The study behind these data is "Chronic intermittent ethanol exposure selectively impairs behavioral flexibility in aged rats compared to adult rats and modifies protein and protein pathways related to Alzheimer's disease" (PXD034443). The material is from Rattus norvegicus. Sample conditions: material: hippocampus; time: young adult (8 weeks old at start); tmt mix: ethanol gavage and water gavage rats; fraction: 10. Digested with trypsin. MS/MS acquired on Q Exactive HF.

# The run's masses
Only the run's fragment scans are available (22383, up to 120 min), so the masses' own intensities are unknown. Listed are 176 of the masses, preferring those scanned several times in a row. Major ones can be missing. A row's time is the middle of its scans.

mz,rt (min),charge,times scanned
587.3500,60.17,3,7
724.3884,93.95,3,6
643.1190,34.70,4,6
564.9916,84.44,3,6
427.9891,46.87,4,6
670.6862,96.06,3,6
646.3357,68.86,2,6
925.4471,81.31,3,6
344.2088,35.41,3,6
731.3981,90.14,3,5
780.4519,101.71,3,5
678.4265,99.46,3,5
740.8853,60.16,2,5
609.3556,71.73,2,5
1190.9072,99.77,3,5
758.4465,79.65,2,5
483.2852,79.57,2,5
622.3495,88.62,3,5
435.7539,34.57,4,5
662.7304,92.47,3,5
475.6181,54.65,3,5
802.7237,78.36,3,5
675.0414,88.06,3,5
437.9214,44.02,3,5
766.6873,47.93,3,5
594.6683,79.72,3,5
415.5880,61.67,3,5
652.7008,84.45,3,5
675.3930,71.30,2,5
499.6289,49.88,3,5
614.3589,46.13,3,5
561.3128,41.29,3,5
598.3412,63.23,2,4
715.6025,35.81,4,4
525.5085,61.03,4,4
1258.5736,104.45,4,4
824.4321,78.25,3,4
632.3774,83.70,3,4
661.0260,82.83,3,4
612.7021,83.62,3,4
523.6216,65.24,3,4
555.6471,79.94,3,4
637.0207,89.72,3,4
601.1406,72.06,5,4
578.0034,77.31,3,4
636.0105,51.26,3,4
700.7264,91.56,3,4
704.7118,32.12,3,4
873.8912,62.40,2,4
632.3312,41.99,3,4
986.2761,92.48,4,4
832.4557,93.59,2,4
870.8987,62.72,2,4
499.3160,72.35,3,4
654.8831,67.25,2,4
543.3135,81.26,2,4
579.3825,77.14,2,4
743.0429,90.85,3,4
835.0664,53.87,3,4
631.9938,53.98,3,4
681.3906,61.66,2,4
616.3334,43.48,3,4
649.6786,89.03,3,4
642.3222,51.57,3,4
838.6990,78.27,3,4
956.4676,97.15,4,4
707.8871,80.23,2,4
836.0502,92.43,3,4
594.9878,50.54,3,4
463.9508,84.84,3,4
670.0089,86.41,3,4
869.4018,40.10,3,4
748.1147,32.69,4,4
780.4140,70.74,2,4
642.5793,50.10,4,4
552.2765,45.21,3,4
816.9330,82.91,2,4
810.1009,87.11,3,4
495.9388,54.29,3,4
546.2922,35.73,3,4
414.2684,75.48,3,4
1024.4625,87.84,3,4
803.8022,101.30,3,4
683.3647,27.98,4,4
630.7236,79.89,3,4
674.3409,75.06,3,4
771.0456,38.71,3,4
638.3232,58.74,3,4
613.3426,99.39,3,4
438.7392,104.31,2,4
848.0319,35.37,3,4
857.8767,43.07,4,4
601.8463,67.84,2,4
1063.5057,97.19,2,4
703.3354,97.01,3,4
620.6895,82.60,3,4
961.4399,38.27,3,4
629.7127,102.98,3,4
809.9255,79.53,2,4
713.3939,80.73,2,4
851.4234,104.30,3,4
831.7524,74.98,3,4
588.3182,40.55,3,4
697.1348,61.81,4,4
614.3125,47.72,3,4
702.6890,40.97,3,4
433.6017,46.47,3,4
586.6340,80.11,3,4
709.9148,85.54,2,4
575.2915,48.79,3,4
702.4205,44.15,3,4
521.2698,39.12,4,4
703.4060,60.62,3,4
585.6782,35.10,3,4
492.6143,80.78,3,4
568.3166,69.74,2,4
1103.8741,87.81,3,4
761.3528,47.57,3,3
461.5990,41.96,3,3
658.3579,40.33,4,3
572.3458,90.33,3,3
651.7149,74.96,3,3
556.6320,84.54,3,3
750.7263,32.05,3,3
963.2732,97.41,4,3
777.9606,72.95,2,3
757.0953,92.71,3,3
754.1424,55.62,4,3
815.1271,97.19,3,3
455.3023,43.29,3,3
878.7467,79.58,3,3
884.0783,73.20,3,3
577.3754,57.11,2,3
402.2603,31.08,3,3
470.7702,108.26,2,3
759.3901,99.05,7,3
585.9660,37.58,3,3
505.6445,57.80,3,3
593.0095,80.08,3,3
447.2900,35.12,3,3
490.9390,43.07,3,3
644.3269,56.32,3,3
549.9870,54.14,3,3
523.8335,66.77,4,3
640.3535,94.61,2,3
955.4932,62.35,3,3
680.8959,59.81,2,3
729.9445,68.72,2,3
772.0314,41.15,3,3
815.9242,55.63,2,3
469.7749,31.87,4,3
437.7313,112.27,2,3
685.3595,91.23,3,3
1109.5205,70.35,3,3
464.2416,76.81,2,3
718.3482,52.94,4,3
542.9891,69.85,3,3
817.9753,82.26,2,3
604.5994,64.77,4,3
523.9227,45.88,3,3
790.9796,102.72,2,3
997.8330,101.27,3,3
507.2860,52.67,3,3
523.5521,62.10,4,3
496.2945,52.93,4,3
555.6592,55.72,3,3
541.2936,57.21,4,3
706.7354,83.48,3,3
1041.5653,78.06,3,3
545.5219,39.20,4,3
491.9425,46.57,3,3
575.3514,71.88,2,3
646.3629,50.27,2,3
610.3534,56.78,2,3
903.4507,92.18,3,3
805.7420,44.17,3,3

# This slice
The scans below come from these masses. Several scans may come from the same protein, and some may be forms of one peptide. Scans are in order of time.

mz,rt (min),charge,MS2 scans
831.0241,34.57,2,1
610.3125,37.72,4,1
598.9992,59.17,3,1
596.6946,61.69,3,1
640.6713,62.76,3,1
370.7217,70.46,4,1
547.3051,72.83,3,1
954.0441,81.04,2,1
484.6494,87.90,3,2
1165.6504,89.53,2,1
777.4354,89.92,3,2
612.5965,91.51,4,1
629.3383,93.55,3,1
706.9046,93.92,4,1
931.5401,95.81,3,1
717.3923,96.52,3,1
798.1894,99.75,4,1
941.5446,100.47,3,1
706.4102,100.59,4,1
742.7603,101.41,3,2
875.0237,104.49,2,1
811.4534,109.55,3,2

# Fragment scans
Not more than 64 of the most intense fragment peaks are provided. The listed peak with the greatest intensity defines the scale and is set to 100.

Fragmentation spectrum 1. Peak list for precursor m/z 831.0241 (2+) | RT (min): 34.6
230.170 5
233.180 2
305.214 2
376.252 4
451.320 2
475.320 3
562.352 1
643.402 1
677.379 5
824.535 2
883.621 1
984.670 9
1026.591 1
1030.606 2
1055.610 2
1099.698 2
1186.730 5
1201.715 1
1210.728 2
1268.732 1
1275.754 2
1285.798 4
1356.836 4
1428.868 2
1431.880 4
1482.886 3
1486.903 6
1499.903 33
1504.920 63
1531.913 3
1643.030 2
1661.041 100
What each peak is: intact tag = 305.214, b1 = 376.252, y1 = 451.320, b2 = 475.320, b3 = 562.352, y6²⁺ = 643.402, b4 = 677.379, y2 = 883.621, y3 = 984.670, y4 = 1099.698, y5 = 1186.730, b6 = 1210.728, y6 = 1285.798, precursor = 1661.041
Candidate: [TMTpro]-AVSDTK[TMTpro]K[TMTpro]
Estimated confidence: probable, 90%

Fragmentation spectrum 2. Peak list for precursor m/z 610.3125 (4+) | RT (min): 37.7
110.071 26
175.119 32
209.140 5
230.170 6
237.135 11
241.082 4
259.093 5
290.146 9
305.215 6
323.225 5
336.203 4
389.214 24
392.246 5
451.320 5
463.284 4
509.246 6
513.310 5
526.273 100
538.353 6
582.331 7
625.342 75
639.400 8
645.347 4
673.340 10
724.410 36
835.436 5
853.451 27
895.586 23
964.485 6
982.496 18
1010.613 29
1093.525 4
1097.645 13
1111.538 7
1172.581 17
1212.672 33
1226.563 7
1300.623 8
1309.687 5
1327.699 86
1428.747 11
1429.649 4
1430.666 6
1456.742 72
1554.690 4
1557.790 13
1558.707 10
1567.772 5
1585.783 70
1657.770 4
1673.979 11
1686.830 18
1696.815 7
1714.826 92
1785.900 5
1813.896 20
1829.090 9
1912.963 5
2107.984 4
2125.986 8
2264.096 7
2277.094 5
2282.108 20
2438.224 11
What each peak is: imm(H) = 110.071, y1 = 175.119, internal-VH-CO = 209.140, internal-VH = 237.135, internal-EE-H2O = 241.082, internal-EE = 259.093, y2 = 290.146, intact tag = 305.215, internal-VVH = 336.203, y3 = 389.214, b1 = 392.246, b2 = 463.284, y4-NH3 = 509.246, y4 = 526.273, y5 = 625.342, y6 = 724.410, y7-H2O = 835.436, y7 = 853.451, b3 = 895.586, y8-H2O = 964.485, y8 = 982.496, b4 = 1010.613, y9-H2O = 1093.525, b5 = 1097.645, y9 = 1111.538, b6 = 1212.672, y10 = 1226.563, b7-H2O = 1309.687, b7 = 1327.699, a8 = 1428.747, b8 = 1456.742, a9 = 1557.790, b9-H2O = 1567.772, b9 = 1585.783, a10 = 1686.830, b10-H2O = 1696.815, b10 = 1714.826, a11 = 1785.900, b11 = 1813.896, b12 = 1912.963, precursor = 2438.224
Candidate: [TMTpro]-SAK[TMTpro]DSDDEEEVVHVDR
Estimated confidence: secure, 99%

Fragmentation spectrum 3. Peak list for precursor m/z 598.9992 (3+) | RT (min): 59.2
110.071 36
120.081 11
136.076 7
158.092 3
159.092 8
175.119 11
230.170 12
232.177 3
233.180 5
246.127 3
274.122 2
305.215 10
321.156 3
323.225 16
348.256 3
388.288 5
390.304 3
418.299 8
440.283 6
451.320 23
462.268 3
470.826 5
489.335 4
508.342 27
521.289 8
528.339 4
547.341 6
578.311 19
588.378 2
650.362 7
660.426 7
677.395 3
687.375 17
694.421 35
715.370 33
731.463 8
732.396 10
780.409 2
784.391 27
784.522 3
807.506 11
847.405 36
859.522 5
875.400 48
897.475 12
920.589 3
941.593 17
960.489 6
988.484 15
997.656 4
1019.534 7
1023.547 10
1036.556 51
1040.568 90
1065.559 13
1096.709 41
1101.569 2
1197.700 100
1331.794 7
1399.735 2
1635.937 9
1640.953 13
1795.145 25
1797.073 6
What each peak is: imm(H) = 110.071, imm(W) = 159.092, intact tag = 305.215, y1 = 451.320, y2 = 508.342, b2 = 521.289, b3 = 578.311, y3-NH3 = 677.395, a4 = 687.375, y3 = 694.421, b4 = 715.370, y4 = 807.506, a5 = 847.405, b5 = 875.400, y5 = 920.589, a6 = 960.489, b6 = 988.484, b7 = 1101.569
Candidate: [TMTpro]-TDGHC[Carbamidomethyl]LIWGK[TMTpro]
Estimated confidence: secure, 99%

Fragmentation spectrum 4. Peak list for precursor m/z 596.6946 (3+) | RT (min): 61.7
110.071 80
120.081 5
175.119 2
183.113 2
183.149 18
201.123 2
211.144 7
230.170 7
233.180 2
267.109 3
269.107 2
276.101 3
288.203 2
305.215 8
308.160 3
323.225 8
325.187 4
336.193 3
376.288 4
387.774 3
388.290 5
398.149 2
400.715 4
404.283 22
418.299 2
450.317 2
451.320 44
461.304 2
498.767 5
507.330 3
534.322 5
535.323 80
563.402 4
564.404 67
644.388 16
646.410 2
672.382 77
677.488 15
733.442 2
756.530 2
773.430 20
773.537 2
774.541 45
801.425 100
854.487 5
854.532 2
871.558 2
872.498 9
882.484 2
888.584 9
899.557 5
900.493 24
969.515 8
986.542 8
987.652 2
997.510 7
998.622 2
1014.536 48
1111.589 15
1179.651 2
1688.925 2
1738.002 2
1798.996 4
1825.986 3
What each peak is: imm(H) = 110.071, internal-PI-CO = 183.149, internal-PI = 211.144, internal-HE = 267.109, internal-MH = 269.107, intact tag = 305.215, internal-NPI = 325.187, a1 = 376.288, y4²⁺ = 387.774, internal-MHE = 398.149, b1 = 404.283, y1 = 451.320, b6-H2O²⁺ = 498.767, a2 = 507.330, b2 = 535.323, y2 = 564.404, a3 = 644.388, b3 = 672.382, y3 = 677.488, y4-H2O = 756.530, a4 = 773.430, y4 = 774.541, b4 = 801.425, y5-NH3 = 871.558, a5 = 872.498, b5-H2O = 882.484, y5 = 888.584, b5 = 900.493, a6 = 986.542, y6 = 987.652, b6-NH3 = 997.510, b6 = 1014.536, b7 = 1111.589
Candidate: [TMTpro]-VMHEVNPILK[TMTpro]
Estimated confidence: secure, 99%

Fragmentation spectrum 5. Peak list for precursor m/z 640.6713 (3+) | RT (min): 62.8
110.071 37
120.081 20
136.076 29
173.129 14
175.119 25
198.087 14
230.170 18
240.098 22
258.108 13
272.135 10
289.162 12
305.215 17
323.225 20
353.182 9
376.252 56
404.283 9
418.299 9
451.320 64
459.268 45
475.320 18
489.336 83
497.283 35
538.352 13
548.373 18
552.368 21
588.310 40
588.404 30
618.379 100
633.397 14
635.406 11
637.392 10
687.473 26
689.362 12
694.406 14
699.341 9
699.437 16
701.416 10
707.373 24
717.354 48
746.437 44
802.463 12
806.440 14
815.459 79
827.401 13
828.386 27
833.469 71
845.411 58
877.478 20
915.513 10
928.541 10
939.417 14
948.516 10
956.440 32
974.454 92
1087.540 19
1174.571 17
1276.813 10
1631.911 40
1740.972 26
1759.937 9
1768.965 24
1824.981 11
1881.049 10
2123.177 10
What each peak is: y1 = 175.119, internal-EQ-H2O = 240.098, internal-EQ = 258.108, y2-NH3 = 272.135, y2 = 289.162, intact tag = 305.215, b1 = 376.252, y4 = 459.268, b2 = 489.336, y5 = 588.310, b3 = 618.379, y6-H2O = 699.341, y6 = 717.354, b4 = 746.437, b5-H2O = 815.459, y7-H2O = 827.401, y7-NH3 = 828.386, b5 = 833.469, y7 = 845.411, b6-H2O = 928.541, y8-H2O = 956.440, y8 = 974.454, y9 = 1087.540, y10 = 1174.571
Candidate: [TMTpro]-AIEQSIEQEEGLNR
Estimated confidence: secure, 99%

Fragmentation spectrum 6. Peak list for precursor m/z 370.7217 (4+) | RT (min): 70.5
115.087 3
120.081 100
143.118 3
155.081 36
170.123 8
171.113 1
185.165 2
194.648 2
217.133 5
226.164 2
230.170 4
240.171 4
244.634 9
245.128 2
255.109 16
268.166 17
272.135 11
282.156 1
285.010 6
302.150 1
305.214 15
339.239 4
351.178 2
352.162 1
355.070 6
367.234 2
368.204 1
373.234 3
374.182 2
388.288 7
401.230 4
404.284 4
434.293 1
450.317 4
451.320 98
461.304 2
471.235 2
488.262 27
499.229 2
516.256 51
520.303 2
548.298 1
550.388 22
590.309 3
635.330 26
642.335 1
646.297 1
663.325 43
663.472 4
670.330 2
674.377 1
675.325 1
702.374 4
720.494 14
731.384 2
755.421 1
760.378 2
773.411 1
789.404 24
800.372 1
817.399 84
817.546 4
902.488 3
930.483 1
What each peak is: imm(F) = 120.081, internal-GL-CO = 143.118, internal-PG = 155.081, internal-GL = 171.113, internal-PF-CO = 217.133, y1²⁺ = 226.164, internal-PF = 245.128, b2-NH3 = 255.109, internal-PGL = 268.166, b2 = 272.135, internal-FPG = 302.150, intact tag = 305.214, b3-H2O = 351.178, b3-NH3 = 352.162, internal-PGLV = 367.234, internal-RPF = 401.230, y1-NH3 = 434.293, y1 = 451.320, a4 = 488.262, b4-NH3 = 499.229, b4 = 516.256, internal-RPFF = 548.298, y2 = 550.388, a5 = 635.330, b5-NH3 = 646.297, b5 = 663.325, y3 = 663.472, y4 = 720.494, b6 = 760.378, a7 = 789.404, b7-NH3 = 800.372, b7 = 817.399, y5 = 817.546, a8 = 902.488, b8 = 930.483
Candidate: DRPFFPGLVK[TMTpro]
Estimated confidence: secure, 99%

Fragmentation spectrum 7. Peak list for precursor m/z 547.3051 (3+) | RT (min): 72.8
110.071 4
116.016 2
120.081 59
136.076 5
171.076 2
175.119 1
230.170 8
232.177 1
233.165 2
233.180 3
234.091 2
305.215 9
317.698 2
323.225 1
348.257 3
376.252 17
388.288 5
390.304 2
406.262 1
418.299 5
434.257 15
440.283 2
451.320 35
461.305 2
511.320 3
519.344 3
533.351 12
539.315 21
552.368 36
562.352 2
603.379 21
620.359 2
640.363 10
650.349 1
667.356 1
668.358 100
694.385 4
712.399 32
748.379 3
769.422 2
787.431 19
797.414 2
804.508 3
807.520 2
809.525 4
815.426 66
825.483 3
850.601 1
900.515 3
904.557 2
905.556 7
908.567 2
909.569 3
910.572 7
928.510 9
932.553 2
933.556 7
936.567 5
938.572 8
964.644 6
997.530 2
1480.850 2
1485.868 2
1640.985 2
What each peak is: imm(F) = 120.081, imm(Y) = 136.076, intact tag = 305.215, a1 = 348.257, b1 = 376.252, y1 = 451.320, a2 = 511.320, b2 = 539.315, y2 = 552.368, a3 = 640.363, b3-H2O = 650.349, b3 = 668.358, y3-H2O = 694.385, y3 = 712.399, a4 = 787.431, b4-H2O = 797.414, b4 = 815.426, y4 = 825.483, a5 = 900.515, b5 = 928.510
Candidate: [TMTpro]-AYEFLC[Carbamidomethyl]TK[TMTpro]
Estimated confidence: secure, 99%

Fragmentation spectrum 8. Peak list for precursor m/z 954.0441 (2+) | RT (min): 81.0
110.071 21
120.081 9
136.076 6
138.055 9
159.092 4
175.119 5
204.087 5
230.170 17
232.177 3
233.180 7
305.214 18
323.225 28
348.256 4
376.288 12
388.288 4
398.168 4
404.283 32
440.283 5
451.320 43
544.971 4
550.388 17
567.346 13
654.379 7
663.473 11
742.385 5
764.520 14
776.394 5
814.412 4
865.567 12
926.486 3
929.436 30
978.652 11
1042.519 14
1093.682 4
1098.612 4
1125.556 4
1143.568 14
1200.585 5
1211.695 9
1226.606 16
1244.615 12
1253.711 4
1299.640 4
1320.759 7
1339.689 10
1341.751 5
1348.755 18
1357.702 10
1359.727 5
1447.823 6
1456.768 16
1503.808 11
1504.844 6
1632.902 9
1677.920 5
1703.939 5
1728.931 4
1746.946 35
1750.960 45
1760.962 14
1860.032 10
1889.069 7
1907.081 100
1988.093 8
What each peak is: imm(Y) = 136.076, intact tag = 305.214, a1 = 376.288, b1 = 404.283, y1 = 451.320, y2 = 550.388, b2 = 567.346, b3 = 654.379, y3 = 663.473, y4 = 764.520, b4 = 814.412, y5 = 865.567, b5 = 929.436, y6 = 978.652, b6 = 1042.519, y7 = 1093.682, b7-H2O = 1125.556, b7 = 1143.568, b8-H2O = 1226.606, b8 = 1244.615, y8 = 1253.711, b9-H2O = 1339.689, b9 = 1357.702, b10 = 1456.768, y10 = 1503.808, precursor = 1907.081
Candidate: [TMTpro]-VYSC[Carbamidomethyl]DLTTLVK[TMTpro]
Estimated confidence: secure, 99%

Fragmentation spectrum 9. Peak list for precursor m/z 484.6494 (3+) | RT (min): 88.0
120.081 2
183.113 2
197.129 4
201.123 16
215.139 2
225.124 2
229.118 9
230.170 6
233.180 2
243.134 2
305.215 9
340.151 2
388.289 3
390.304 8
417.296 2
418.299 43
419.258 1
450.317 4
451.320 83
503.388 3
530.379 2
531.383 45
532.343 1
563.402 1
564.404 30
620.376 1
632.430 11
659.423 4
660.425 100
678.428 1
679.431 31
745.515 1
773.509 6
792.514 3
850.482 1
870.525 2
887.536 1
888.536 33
What each peak is: internal-ID-CO = 201.123, internal-LE-CO = 215.139, internal-LE-H2O = 225.124, internal-ID = 229.118, internal-LE = 243.134, intact tag = 305.215, a1 = 390.304, b1 = 418.299, y1 = 451.320, a2 = 503.388, b2 = 531.383, y2 = 564.404, a3 = 632.430, b3 = 660.425, y3 = 679.431, a4 = 745.515, b4 = 773.509, y4 = 792.514, b5-H2O = 870.525, b5 = 888.536
Candidate: [TMTpro]-LLEIDLK[TMTpro]
Estimated confidence: secure, 99%

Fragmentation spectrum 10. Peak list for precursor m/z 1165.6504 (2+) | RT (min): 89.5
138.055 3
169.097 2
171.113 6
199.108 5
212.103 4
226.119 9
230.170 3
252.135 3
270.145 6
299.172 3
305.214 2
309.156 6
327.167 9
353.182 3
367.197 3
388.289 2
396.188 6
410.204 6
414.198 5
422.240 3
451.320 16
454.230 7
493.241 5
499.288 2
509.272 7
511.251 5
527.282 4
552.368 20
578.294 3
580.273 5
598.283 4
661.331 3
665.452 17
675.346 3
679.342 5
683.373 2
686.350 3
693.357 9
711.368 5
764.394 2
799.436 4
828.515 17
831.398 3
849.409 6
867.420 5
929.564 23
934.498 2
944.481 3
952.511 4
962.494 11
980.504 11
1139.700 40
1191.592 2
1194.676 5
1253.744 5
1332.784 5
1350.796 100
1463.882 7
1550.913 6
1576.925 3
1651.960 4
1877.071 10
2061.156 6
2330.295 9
What each peak is: internal-PA = 169.097, a2 = 171.113, b2 = 199.108, internal-PN = 212.103, internal-PQ = 226.119, b3-H2O = 252.135, b3 = 270.145, intact tag = 305.214, internal-PNP = 309.156, internal-PQT = 327.167, internal-PAPS = 353.182, b4 = 367.197, internal-PSPQ = 410.204, internal-SPQT = 414.198, internal-IPNP = 422.240, y1 = 451.320, b5 = 454.230, internal-PSPQT = 511.251, internal-PQTSI = 527.282, y2 = 552.368, internal-PAPSPQ = 578.294, internal-PSPQTS = 598.283, b7-H2O = 661.331, y3 = 665.452, b7 = 679.342, internal-PNPITY = 686.350, y4 = 828.515, b9-H2O = 849.409, b9 = 867.420, y5 = 929.564, a10 = 952.511, b10-H2O = 962.494, b10 = 980.504, y7 = 1139.700, b12 = 1191.592, y8 = 1253.744, y9-H2O = 1332.784, y9 = 1350.796, y10 = 1463.882, y11 = 1550.913, y12 = 1651.960, y14 = 1877.071, y16 = 2061.156, precursor = 2330.295
Candidate: TPAPSPQTSIPNPITYLTK[TMTpro]
Estimated confidence: secure, 99%

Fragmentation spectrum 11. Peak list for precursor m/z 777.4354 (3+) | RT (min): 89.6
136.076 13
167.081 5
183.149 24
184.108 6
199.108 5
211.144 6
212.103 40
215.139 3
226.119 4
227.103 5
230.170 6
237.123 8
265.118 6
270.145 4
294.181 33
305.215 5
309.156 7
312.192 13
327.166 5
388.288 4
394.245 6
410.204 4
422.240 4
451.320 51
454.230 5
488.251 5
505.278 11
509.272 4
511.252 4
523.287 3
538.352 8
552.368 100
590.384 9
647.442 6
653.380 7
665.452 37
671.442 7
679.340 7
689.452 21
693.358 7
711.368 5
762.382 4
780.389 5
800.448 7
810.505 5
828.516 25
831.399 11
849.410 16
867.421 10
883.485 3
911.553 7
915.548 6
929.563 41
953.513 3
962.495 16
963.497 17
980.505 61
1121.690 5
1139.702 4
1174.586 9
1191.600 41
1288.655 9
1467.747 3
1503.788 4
Same neutral mass as scan 10, in a different charge state and at about the same time. Recurring here: scan 10's b10, b12, y1, y2, y3, y4, y5 and y7.
What each peak is: imm(Y) = 136.076, internal-IP-CO = 183.149, internal-PN-CO = 184.108, b2 = 199.108, internal-IP = 211.144, internal-PN = 212.103, internal-IT = 215.139, internal-PQ = 226.119, internal-TY-CO = 237.123, internal-TY = 265.118, b3 = 270.145, internal-PIT-H2O = 294.181, intact tag = 305.215, internal-PNP = 309.156, internal-PIT = 312.192, internal-PQT = 327.166, internal-PSPQ = 410.204, internal-IPNP = 422.240, y1 = 451.320, b5 = 454.230, internal-PSPQT = 511.252, internal-PNPIT = 523.287, y2 = 552.368, y3-H2O = 647.442, y3 = 665.452, b7 = 679.340, b8-H2O = 762.382, b8 = 780.389, y4-H2O = 810.505, y4 = 828.516, b9-H2O = 849.410, b9 = 867.421, y5-H2O = 911.553, y5 = 929.563, b10-H2O = 962.495, b10-H2O isotope = 963.497, b10 = 980.505, y7-H2O = 1121.690, y7 = 1139.702, b12 = 1191.600, b13 = 1288.655
Candidate: TPAPSPQTSIPNPITYLTK[TMTpro]
Estimated confidence: secure, 99%

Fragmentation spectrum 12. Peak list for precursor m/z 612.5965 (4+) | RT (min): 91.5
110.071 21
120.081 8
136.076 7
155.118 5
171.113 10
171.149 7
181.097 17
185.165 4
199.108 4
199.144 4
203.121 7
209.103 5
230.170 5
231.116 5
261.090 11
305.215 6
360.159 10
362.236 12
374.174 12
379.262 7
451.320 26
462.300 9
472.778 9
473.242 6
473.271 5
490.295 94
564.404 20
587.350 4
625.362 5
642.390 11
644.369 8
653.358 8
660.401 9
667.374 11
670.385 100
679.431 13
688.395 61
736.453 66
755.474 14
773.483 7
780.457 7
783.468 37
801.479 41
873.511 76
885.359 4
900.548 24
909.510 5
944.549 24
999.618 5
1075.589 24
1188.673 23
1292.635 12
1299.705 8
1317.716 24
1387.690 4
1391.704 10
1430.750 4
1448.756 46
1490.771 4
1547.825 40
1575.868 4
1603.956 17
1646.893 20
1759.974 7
What each peak is: imm(H) = 110.071, internal-PT-CO = 171.113, internal-VV-CO = 171.149, internal-PT-H2O = 181.097, internal-PT = 199.108, internal-VV = 199.144, internal-VM-CO = 203.121, internal-AH = 209.103, internal-VM = 231.116, internal-ME = 261.090, intact tag = 305.215, internal-VME = 360.159, b1 = 362.236, internal-MEL = 374.174, y1 = 451.320, a2 = 462.300, y6²⁺ = 472.778, internal-VMEL = 473.242, b2-NH3 = 473.271, b2 = 490.295, y2 = 564.404, b3 = 587.350, y15³⁺ = 653.358, a4 = 660.401, b4-H2O = 670.385, y3 = 679.431, b4 = 688.395, y4 = 736.453, a5 = 773.483, b5-H2O = 783.468, b5 = 801.479, y5 = 873.511, b6 = 900.548, y6 = 944.549, b7 = 999.618, y7 = 1075.589, y8 = 1188.673, y9-H2O = 1299.705, y9 = 1317.716, y10-H2O = 1430.750, y10 = 1448.756, y11 = 1547.825, y12 = 1646.893, y13 = 1759.974
Candidate: [TMTpro]-GQPTLVVMELMAHGDLK[TMTpro]
Estimated confidence: secure, 99%

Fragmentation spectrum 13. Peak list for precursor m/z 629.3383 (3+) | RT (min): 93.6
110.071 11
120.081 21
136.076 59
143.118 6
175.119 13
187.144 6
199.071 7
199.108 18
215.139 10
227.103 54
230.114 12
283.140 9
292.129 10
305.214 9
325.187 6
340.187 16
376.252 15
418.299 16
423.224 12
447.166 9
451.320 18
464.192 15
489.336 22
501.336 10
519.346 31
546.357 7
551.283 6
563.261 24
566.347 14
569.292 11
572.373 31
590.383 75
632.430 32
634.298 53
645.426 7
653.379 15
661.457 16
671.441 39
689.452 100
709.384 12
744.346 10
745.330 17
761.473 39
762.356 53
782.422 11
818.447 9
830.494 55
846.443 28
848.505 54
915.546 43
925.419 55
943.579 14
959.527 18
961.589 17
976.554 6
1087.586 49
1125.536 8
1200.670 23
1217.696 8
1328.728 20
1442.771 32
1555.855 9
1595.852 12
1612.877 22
What each peak is: imm(Y) = 136.076, y1 = 175.119, intact tag = 305.214, b1 = 418.299, y3-NH3 = 447.166, y3 = 464.192, b2-H2O = 501.336, b2 = 519.346, y4 = 563.261, b3 = 632.430, y5 = 634.298, y6-H2O = 744.346, y6-NH3 = 745.330, b4 = 761.473, y6 = 762.356, b5-H2O = 830.494, b5 = 848.505, y7 = 925.419, b6-H2O = 943.579, b6 = 961.589, y9 = 1125.536
Candidate: [TMTpro]-LTLESLYQAVC[Carbamidomethyl]ER
Estimated confidence: secure, 99%

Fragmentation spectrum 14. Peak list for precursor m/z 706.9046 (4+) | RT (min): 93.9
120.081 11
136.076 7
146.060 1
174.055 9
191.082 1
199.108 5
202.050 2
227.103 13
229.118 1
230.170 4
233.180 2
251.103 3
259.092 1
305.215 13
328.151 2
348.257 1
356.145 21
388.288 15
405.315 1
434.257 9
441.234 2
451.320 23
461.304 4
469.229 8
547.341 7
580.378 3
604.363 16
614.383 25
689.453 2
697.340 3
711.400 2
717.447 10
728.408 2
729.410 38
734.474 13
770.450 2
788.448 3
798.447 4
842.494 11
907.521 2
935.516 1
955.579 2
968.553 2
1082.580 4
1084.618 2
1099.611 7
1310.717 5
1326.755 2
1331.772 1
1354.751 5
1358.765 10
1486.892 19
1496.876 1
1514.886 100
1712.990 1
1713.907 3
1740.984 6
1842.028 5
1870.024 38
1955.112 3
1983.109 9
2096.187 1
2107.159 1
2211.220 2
What each peak is: imm(F) = 120.081, imm(Y) = 136.076, internal-PE-CO = 199.108, internal-PE = 227.103, internal-ID = 229.118, internal-EE = 259.092, intact tag = 305.215, internal-PEE = 356.145, b1 = 434.257, y1 = 451.320, internal-PEEL = 469.229, b2 = 547.341, internal-FK[TMTpro] = 580.378, b3 = 604.363, y2 = 614.383, a4 = 689.453, internal-PEELID = 697.340, y3-H2O = 711.400, b4 = 717.447, y3 = 729.410, internal-K[TMTpro]PEE = 788.448, internal-W[Dioxidation]FK[TMTpro] = 798.447, y4 = 842.494, a5 = 907.521, b5 = 935.516, y5 = 955.579, b6 = 1082.580, y6 = 1084.618, y8 = 1310.717, a7 = 1486.892, b7-H2O = 1496.876, b7 = 1514.886, a9 = 1712.990, b9 = 1740.984, a10 = 1842.028, b10 = 1870.024, a11 = 1955.112, b11 = 1983.109, b12 = 2096.187, b13 = 2211.220
Candidate: [TMTpro]-EIGLW[Dioxidation]FK[TMTpro]PEELIDYK[TMTpro]
Estimated confidence: probable, 90%

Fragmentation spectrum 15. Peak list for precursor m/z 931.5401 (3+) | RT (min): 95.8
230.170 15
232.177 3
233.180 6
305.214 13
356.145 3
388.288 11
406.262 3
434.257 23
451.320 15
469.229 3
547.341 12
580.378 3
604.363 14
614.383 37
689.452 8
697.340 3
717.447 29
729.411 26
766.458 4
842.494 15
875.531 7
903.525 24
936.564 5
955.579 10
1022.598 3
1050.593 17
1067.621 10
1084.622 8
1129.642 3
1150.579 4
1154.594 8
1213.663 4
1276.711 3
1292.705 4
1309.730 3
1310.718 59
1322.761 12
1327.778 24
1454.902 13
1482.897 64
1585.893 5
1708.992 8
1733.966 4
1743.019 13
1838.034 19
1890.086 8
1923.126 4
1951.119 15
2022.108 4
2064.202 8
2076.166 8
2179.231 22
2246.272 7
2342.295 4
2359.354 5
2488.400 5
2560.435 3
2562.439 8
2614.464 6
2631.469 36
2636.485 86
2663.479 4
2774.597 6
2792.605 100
Relative to scan 14, this peptide measures about 31.99 Da lighter. Shared peaks include that scan's b4, y1, y2, y3, y4, y5, y6 and y8. Shifted by that mass: that scan's b5 to 903.525, b6 to 1050.593, b7 to 1482.897, b9 to 1708.992, b10 to 1838.034.
What each peak is: intact tag = 305.214, internal-PEE = 356.145, a1 = 406.262, b1 = 434.257, y1 = 451.320, internal-PEEL = 469.229, b2 = 547.341, internal-FK[TMTpro] = 580.378, b3 = 604.363, y2 = 614.383, a4 = 689.452, internal-PEELID = 697.340, b4 = 717.447, y3 = 729.411, internal-WFK[TMTpro] = 766.458, y4 = 842.494, a5 = 875.531, b5 = 903.525, y5 = 955.579, a6 = 1022.598, b6 = 1050.593, y6 = 1084.622, y7 = 1213.663, y8-H2O = 1292.705, y8 = 1310.718, a7 = 1454.902, b7 = 1482.897, b9 = 1708.992, y9 = 1743.019, b10 = 1838.034, y10 = 1890.086, a11 = 1923.126, b11 = 1951.119, b12 = 2064.202, y11 = 2076.166, b13 = 2179.231, y13 = 2246.272, b14 = 2342.295, y14 = 2359.354, precursor = 2792.605
Candidate: [TMTpro]-EIGLWFK[TMTpro]PEELIDYK[TMTpro]
Estimated confidence: secure, 99%

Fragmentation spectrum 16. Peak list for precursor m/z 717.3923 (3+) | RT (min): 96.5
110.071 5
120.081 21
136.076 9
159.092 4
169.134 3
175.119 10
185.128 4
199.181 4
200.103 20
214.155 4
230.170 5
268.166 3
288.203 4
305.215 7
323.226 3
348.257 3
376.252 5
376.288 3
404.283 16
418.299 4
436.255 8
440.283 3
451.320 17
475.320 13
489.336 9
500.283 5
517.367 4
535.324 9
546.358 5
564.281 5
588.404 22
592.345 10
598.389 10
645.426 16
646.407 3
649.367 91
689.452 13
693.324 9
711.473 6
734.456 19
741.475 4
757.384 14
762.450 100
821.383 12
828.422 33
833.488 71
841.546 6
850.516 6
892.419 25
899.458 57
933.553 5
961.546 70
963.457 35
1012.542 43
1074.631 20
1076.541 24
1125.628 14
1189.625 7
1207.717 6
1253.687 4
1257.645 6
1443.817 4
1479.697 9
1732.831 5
What each peak is: y1 = 175.119, internal-IA = 185.128, internal-AQ = 200.103, y2 = 288.203, intact tag = 305.215, b1 = 436.255, y4-CH4SO = 500.283, b2 = 535.324, y4 = 564.281, b3 = 592.345, b4 = 649.367, y5 = 693.324, a5 = 734.456, y6-CH4SO = 757.384, b5 = 762.450, y6 = 821.383, y7-CH4SO = 828.422, b6 = 833.488, y7 = 892.419, y8-CH4SO = 899.458, a7 = 933.553, b7 = 961.546, y8 = 963.457, y9-CH4SO = 1012.542, b8 = 1074.631, y9 = 1076.541, y10-CH4SO = 1125.628, y10 = 1189.625, y11-CH4SO = 1253.687
Candidate: [TMTpro]-MVGGIAQIIAAQEEM[Oxidation]LR
Estimated confidence: secure, 99%

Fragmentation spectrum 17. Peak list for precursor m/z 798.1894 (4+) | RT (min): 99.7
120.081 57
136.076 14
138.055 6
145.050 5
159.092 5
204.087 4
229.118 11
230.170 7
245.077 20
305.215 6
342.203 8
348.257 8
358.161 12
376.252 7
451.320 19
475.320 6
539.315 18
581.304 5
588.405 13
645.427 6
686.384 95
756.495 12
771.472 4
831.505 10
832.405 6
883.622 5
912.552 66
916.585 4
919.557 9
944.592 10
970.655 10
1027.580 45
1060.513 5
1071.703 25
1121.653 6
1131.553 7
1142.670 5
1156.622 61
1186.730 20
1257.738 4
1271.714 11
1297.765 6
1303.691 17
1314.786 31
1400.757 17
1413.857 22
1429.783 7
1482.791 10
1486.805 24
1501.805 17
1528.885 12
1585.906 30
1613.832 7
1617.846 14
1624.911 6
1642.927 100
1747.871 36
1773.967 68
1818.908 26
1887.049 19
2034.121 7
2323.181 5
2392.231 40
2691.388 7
What each peak is: imm(F) = 120.081, imm(Y) = 136.076, internal-LD = 229.118, internal-DE = 245.077, intact tag = 305.215, internal-ILD = 342.203, a1 = 348.257, internal-LDE = 358.161, b1 = 376.252, y1 = 451.320, b2 = 539.315, b3 = 686.384, y2 = 883.622, b5 = 912.552, y3 = 970.655, b6 = 1027.580, y4 = 1071.703, b7 = 1156.622, y5 = 1186.730, y6-NH3 = 1297.765, b8 = 1303.691, y6 = 1314.786, y7 = 1413.857, y8 = 1528.885, y9 = 1585.906, y10-H2O = 1624.911, y10 = 1642.927, y11 = 1773.967, y12 = 1887.049, y13 = 2034.121
Candidate: [TMTpro]-AYFILDEFLMGGDVQDTSK[TMTpro]K[TMTpro]
Estimated confidence: secure, 99%

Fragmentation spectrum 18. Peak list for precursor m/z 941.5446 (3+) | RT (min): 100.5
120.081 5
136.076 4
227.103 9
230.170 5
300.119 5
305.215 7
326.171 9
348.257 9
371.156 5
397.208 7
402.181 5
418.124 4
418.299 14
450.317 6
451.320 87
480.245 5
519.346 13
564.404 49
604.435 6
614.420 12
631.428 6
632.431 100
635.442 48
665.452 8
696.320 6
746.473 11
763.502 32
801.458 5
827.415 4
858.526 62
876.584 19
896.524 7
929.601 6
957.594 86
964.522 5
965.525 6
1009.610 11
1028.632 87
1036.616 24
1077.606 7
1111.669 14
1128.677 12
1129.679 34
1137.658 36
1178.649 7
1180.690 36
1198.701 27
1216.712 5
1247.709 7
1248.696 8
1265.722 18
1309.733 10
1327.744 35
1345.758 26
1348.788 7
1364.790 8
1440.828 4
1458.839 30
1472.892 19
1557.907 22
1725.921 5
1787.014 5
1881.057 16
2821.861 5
What each peak is: internal-PE = 227.103, intact tag = 305.215, internal-PEV = 326.171, internal-PEVA = 397.208, internal-C[Carbamidomethyl]LQ = 402.181, b1 = 418.299, y1 = 451.320, b2 = 519.346, y2 = 564.404, a3 = 604.435, b3-H2O = 614.420, b3 = 632.431, y3 = 635.442, y4-NH3 = 746.473, y4 = 763.502, b5 = 858.526, y5 = 876.584, a6 = 929.601, b6 = 957.594, b7 = 1028.632, y6 = 1036.616, b8-H2O = 1111.669, b8 = 1129.679, y7 = 1137.658, b9-H2O = 1198.701, b9 = 1216.712, y8-H2O = 1247.709, y8-NH3 = 1248.696, y8 = 1265.722, b10-H2O = 1327.744, b10 = 1345.758, y9 = 1364.790, b11-H2O = 1440.828, b11 = 1458.839, b12 = 1557.907, b14 = 1787.014
Candidate: [TMTpro]-ITIPEVATSELVQTC[Carbamidomethyl]LQAIK[TMTpro]
Estimated confidence: secure, 99%

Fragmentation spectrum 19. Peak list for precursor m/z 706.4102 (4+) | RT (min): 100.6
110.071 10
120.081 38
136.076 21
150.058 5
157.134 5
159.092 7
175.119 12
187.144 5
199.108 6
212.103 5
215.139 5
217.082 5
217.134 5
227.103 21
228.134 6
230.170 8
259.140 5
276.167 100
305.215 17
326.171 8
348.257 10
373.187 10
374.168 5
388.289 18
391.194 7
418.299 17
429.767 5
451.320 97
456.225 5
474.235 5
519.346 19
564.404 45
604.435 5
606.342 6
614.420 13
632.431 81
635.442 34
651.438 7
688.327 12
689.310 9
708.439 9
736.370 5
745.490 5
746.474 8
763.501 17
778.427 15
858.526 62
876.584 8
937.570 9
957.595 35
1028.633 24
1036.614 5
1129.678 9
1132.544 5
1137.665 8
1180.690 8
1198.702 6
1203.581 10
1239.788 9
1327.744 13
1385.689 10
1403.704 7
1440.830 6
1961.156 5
Same neutral mass as scan 18, in a different charge state and at about the same time. Shared peaks include scan 18's b8, y1, y2, y3, y4, y5, y6 and y7.
What each peak is: internal-TI-CO = 187.144, internal-PE-CO = 199.108, internal-TI = 215.139, internal-SE = 217.082, internal-PE = 227.103, internal-VQ = 228.134, intact tag = 305.215, internal-PEV = 326.171, b1 = 418.299, y1 = 451.320, b2 = 519.346, y2 = 564.404, a3 = 604.435, b3-H2O = 614.420, b3 = 632.431, y3 = 635.442, y4-H2O = 745.490, y4-NH3 = 746.474, y4 = 763.501, b5 = 858.526, y5 = 876.584, b6 = 957.595, b7 = 1028.633, y6 = 1036.614, b8 = 1129.678, y7 = 1137.665, b9-H2O = 1198.702, b10-H2O = 1327.744, b11-H2O = 1440.830
Candidate: [TMTpro]-ITIPEVATSELVQTC[Carbamidomethyl]LQAIK[TMTpro]
Estimated confidence: secure, 99%

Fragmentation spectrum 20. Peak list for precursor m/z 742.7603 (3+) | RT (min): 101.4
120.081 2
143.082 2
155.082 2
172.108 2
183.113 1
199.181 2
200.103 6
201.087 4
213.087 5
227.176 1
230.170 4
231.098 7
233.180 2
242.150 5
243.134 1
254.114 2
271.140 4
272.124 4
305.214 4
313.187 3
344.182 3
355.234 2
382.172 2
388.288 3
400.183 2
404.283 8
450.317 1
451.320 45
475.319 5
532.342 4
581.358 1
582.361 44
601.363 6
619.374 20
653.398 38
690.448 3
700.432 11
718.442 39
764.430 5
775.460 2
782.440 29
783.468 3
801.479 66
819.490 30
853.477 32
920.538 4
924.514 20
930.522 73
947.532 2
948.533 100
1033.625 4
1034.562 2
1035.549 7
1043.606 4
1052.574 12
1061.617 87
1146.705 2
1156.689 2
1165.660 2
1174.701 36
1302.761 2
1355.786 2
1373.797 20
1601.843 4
What each peak is: internal-AA = 143.082, internal-QA-CO = 172.108, internal-LI-CO = 199.181, internal-QA = 200.103, internal-AE = 201.087, internal-TE-H2O = 213.087, internal-LI = 227.176, internal-TE = 231.098, internal-IQ = 242.150, internal-EL = 243.134, internal-AAE-H2O = 254.114, internal-QAA = 271.140, internal-AAE = 272.124, intact tag = 305.214, internal-IQA = 313.187, internal-TEL = 344.182, internal-LIQ = 355.234, internal-QAAE = 400.183, b1 = 404.283, y1 = 451.320, b2 = 475.319, b3 = 532.342, y2 = 582.361, b4-H2O = 601.363, b4 = 619.374, y3 = 653.398, a5 = 690.448, b5-H2O = 700.432, b5 = 718.442, y4-H2O = 764.430, y4 = 782.440, b6-H2O = 801.479, b6 = 819.490, y5 = 853.477, a7 = 920.538, y6 = 924.514, b7-H2O = 930.522, b7 = 948.533, a8 = 1033.625, y7-H2O = 1034.562, y7-NH3 = 1035.549, b8-H2O = 1043.606, y7 = 1052.574, b8 = 1061.617, a9 = 1146.705, b9-H2O = 1156.689, y8 = 1165.660, b9 = 1174.701, b10 = 1302.761, b11-H2O = 1355.786, b11 = 1373.797
Candidate: [TMTpro]-VAGSVTELIQAAEAMK[TMTpro]
Estimated confidence: secure, 99%

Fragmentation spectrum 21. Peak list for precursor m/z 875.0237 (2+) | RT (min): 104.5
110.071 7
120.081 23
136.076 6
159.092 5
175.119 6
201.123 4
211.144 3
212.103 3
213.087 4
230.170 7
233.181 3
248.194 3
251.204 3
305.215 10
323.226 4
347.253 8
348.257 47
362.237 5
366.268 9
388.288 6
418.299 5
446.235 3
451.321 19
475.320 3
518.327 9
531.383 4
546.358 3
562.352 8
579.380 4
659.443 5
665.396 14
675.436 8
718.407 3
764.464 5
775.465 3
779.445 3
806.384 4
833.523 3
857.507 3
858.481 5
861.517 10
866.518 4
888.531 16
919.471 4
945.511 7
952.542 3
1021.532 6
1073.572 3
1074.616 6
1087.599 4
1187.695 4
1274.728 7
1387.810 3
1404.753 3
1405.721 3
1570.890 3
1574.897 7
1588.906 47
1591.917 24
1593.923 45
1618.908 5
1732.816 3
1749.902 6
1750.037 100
What each peak is: imm(F) = 120.081, imm(W) = 159.092, y1 = 175.119, intact tag = 305.215, b1 = 362.237, b2 = 475.320, b3 = 562.352, b4 = 675.436, a5 = 833.523, b5 = 861.517, precursor-NH3²⁺ = 866.518, y8 = 888.531, y9 = 1074.616, y10 = 1187.695, y11 = 1274.728, y12 = 1387.810
Candidate: [TMTpro]-GLSLWPIVFISGR
Estimated confidence: secure, 99%

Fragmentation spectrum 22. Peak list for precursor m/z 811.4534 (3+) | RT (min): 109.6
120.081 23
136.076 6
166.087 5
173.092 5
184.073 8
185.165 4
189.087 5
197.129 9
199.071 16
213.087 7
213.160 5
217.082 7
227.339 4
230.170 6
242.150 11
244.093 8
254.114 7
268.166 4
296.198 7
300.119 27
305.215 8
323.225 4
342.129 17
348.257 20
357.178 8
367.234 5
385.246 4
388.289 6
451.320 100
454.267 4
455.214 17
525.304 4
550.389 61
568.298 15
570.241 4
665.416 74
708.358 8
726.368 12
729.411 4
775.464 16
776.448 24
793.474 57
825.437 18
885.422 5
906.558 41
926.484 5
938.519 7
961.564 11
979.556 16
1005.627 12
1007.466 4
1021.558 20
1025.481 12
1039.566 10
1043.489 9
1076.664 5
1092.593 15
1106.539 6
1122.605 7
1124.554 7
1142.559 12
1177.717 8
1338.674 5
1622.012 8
What each peak is: internal-TA = 173.092, internal-VL-CO = 185.165, a2 = 189.087, b2-H2O = 199.071, internal-PD = 213.087, internal-VL = 213.160, b2 = 217.082, internal-LQ = 242.150, internal-QD = 244.093, b3-H2O = 300.119, intact tag = 305.215, internal-PDE = 342.129, internal-LQD = 357.178, internal-LLSA = 385.246, y1 = 451.320, internal-PDEL = 455.214, y2 = 550.389, internal-PDELL = 568.298, y3 = 665.416, y4-H2O = 775.464, y4-NH3 = 776.448, y4 = 793.474, b8 = 885.422, y5 = 906.558, y6 = 1005.627, b10-H2O = 1025.481, b10 = 1043.489, y7 = 1076.664, b11-H2O = 1124.554, b11 = 1142.559, y8 = 1177.717, b13-H2O = 1338.674
Candidate: DTTPDELLSAVLTAVLQDVK[TMTpro]
Estimated confidence: secure, 99%

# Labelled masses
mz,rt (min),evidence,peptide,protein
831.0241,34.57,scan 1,[TMTpro]-AVSDTK[TMTpro]K[TMTpro],Stx1b (or a close relative)
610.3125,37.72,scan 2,[TMTpro]-SAK[TMTpro]DSDDEEEVVHVDR,Stx1b
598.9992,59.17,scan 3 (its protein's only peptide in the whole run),[TMTpro]-TDGHC[Carbamidomethyl]LIWGK[TMTpro],Dhcr7 (rests on one peptide)
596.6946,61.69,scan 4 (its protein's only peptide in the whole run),[TMTpro]-VMHEVNPILK[TMTpro],Pcdh19 (rests on one peptide)
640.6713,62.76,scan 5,[TMTpro]-AIEQSIEQEEGLNR,Stx1b
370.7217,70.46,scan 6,DRPFFPGLVK[TMTpro],Nme2
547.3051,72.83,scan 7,[TMTpro]-AYEFLC[Carbamidomethyl]TK[TMTpro],Dnajc13
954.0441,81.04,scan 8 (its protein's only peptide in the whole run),[TMTpro]-VYSC[Carbamidomethyl]DLTTLVK[TMTpro],Chn1 (rests on one peptide)
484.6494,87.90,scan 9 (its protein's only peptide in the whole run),[TMTpro]-LLEIDLK[TMTpro],Srsf6 (rests on one peptide)
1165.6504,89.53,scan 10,TPAPSPQTSIPNPITYLTK[TMTpro],Ndufb10
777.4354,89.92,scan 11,TPAPSPQTSIPNPITYLTK[TMTpro],Ndufb10
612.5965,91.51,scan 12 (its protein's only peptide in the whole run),[TMTpro]-GQPTLVVMELMAHGDLK[TMTpro],Insr (rests on one peptide)
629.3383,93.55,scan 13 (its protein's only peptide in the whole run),[TMTpro]-LTLESLYQAVC[Carbamidomethyl]ER,Usp4 (rests on one peptide)
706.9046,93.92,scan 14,[TMTpro]-EIGLW[Dioxidation]FK[TMTpro]PEELIDYK[TMTpro],Nme2
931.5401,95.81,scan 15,[TMTpro]-EIGLWFK[TMTpro]PEELIDYK[TMTpro],Nme2
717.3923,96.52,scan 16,[TMTpro]-MVGGIAQIIAAQEEM[Oxidation]LR,Tln1
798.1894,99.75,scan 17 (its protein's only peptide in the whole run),[TMTpro]-AYFILDEFLMGGDVQDTSK[TMTpro]K[TMTpro],Ap1s1 (rests on one peptide)
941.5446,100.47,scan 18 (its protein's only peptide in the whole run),[TMTpro]-ITIPEVATSELVQTC[Carbamidomethyl]LQAIK[TMTpro],Anapc1 (rests on one peptide)
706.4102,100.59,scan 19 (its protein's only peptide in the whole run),[TMTpro]-ITIPEVATSELVQTC[Carbamidomethyl]LQAIK[TMTpro],Anapc1 (rests on one peptide)
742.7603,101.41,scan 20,[TMTpro]-VAGSVTELIQAAEAMK[TMTpro],Tln1
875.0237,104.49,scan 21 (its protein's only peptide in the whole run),[TMTpro]-GLSLWPIVFISGR,Tram1l1 (rests on one peptide)
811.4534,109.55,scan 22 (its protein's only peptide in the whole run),DTTPDELLSAVLTAVLQDVK[TMTpro],Acaa1a (or a close relative) (rests on one peptide)

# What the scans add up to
- Scans 1, 2 and 5: 3 peptides of Syntaxin-1B (Stx1b, P61265). These scans cover residues 10-25, 94-107 and 246-252 of its 288 residues. 1 of the peptides could also come from a close relative.
- Scans 6, 14 and 15: 2 peptides of Nucleoside diphosphate kinase B (Nme2, P19804). These scans cover residues 57-66 and 129-143 of its 152 residues.
- Scans 16 and 20: 2 peptides of Talin 1 (Tln1, G3V852). These scans cover residues 2325-2340 and 2543-2559 of its 2590 residues.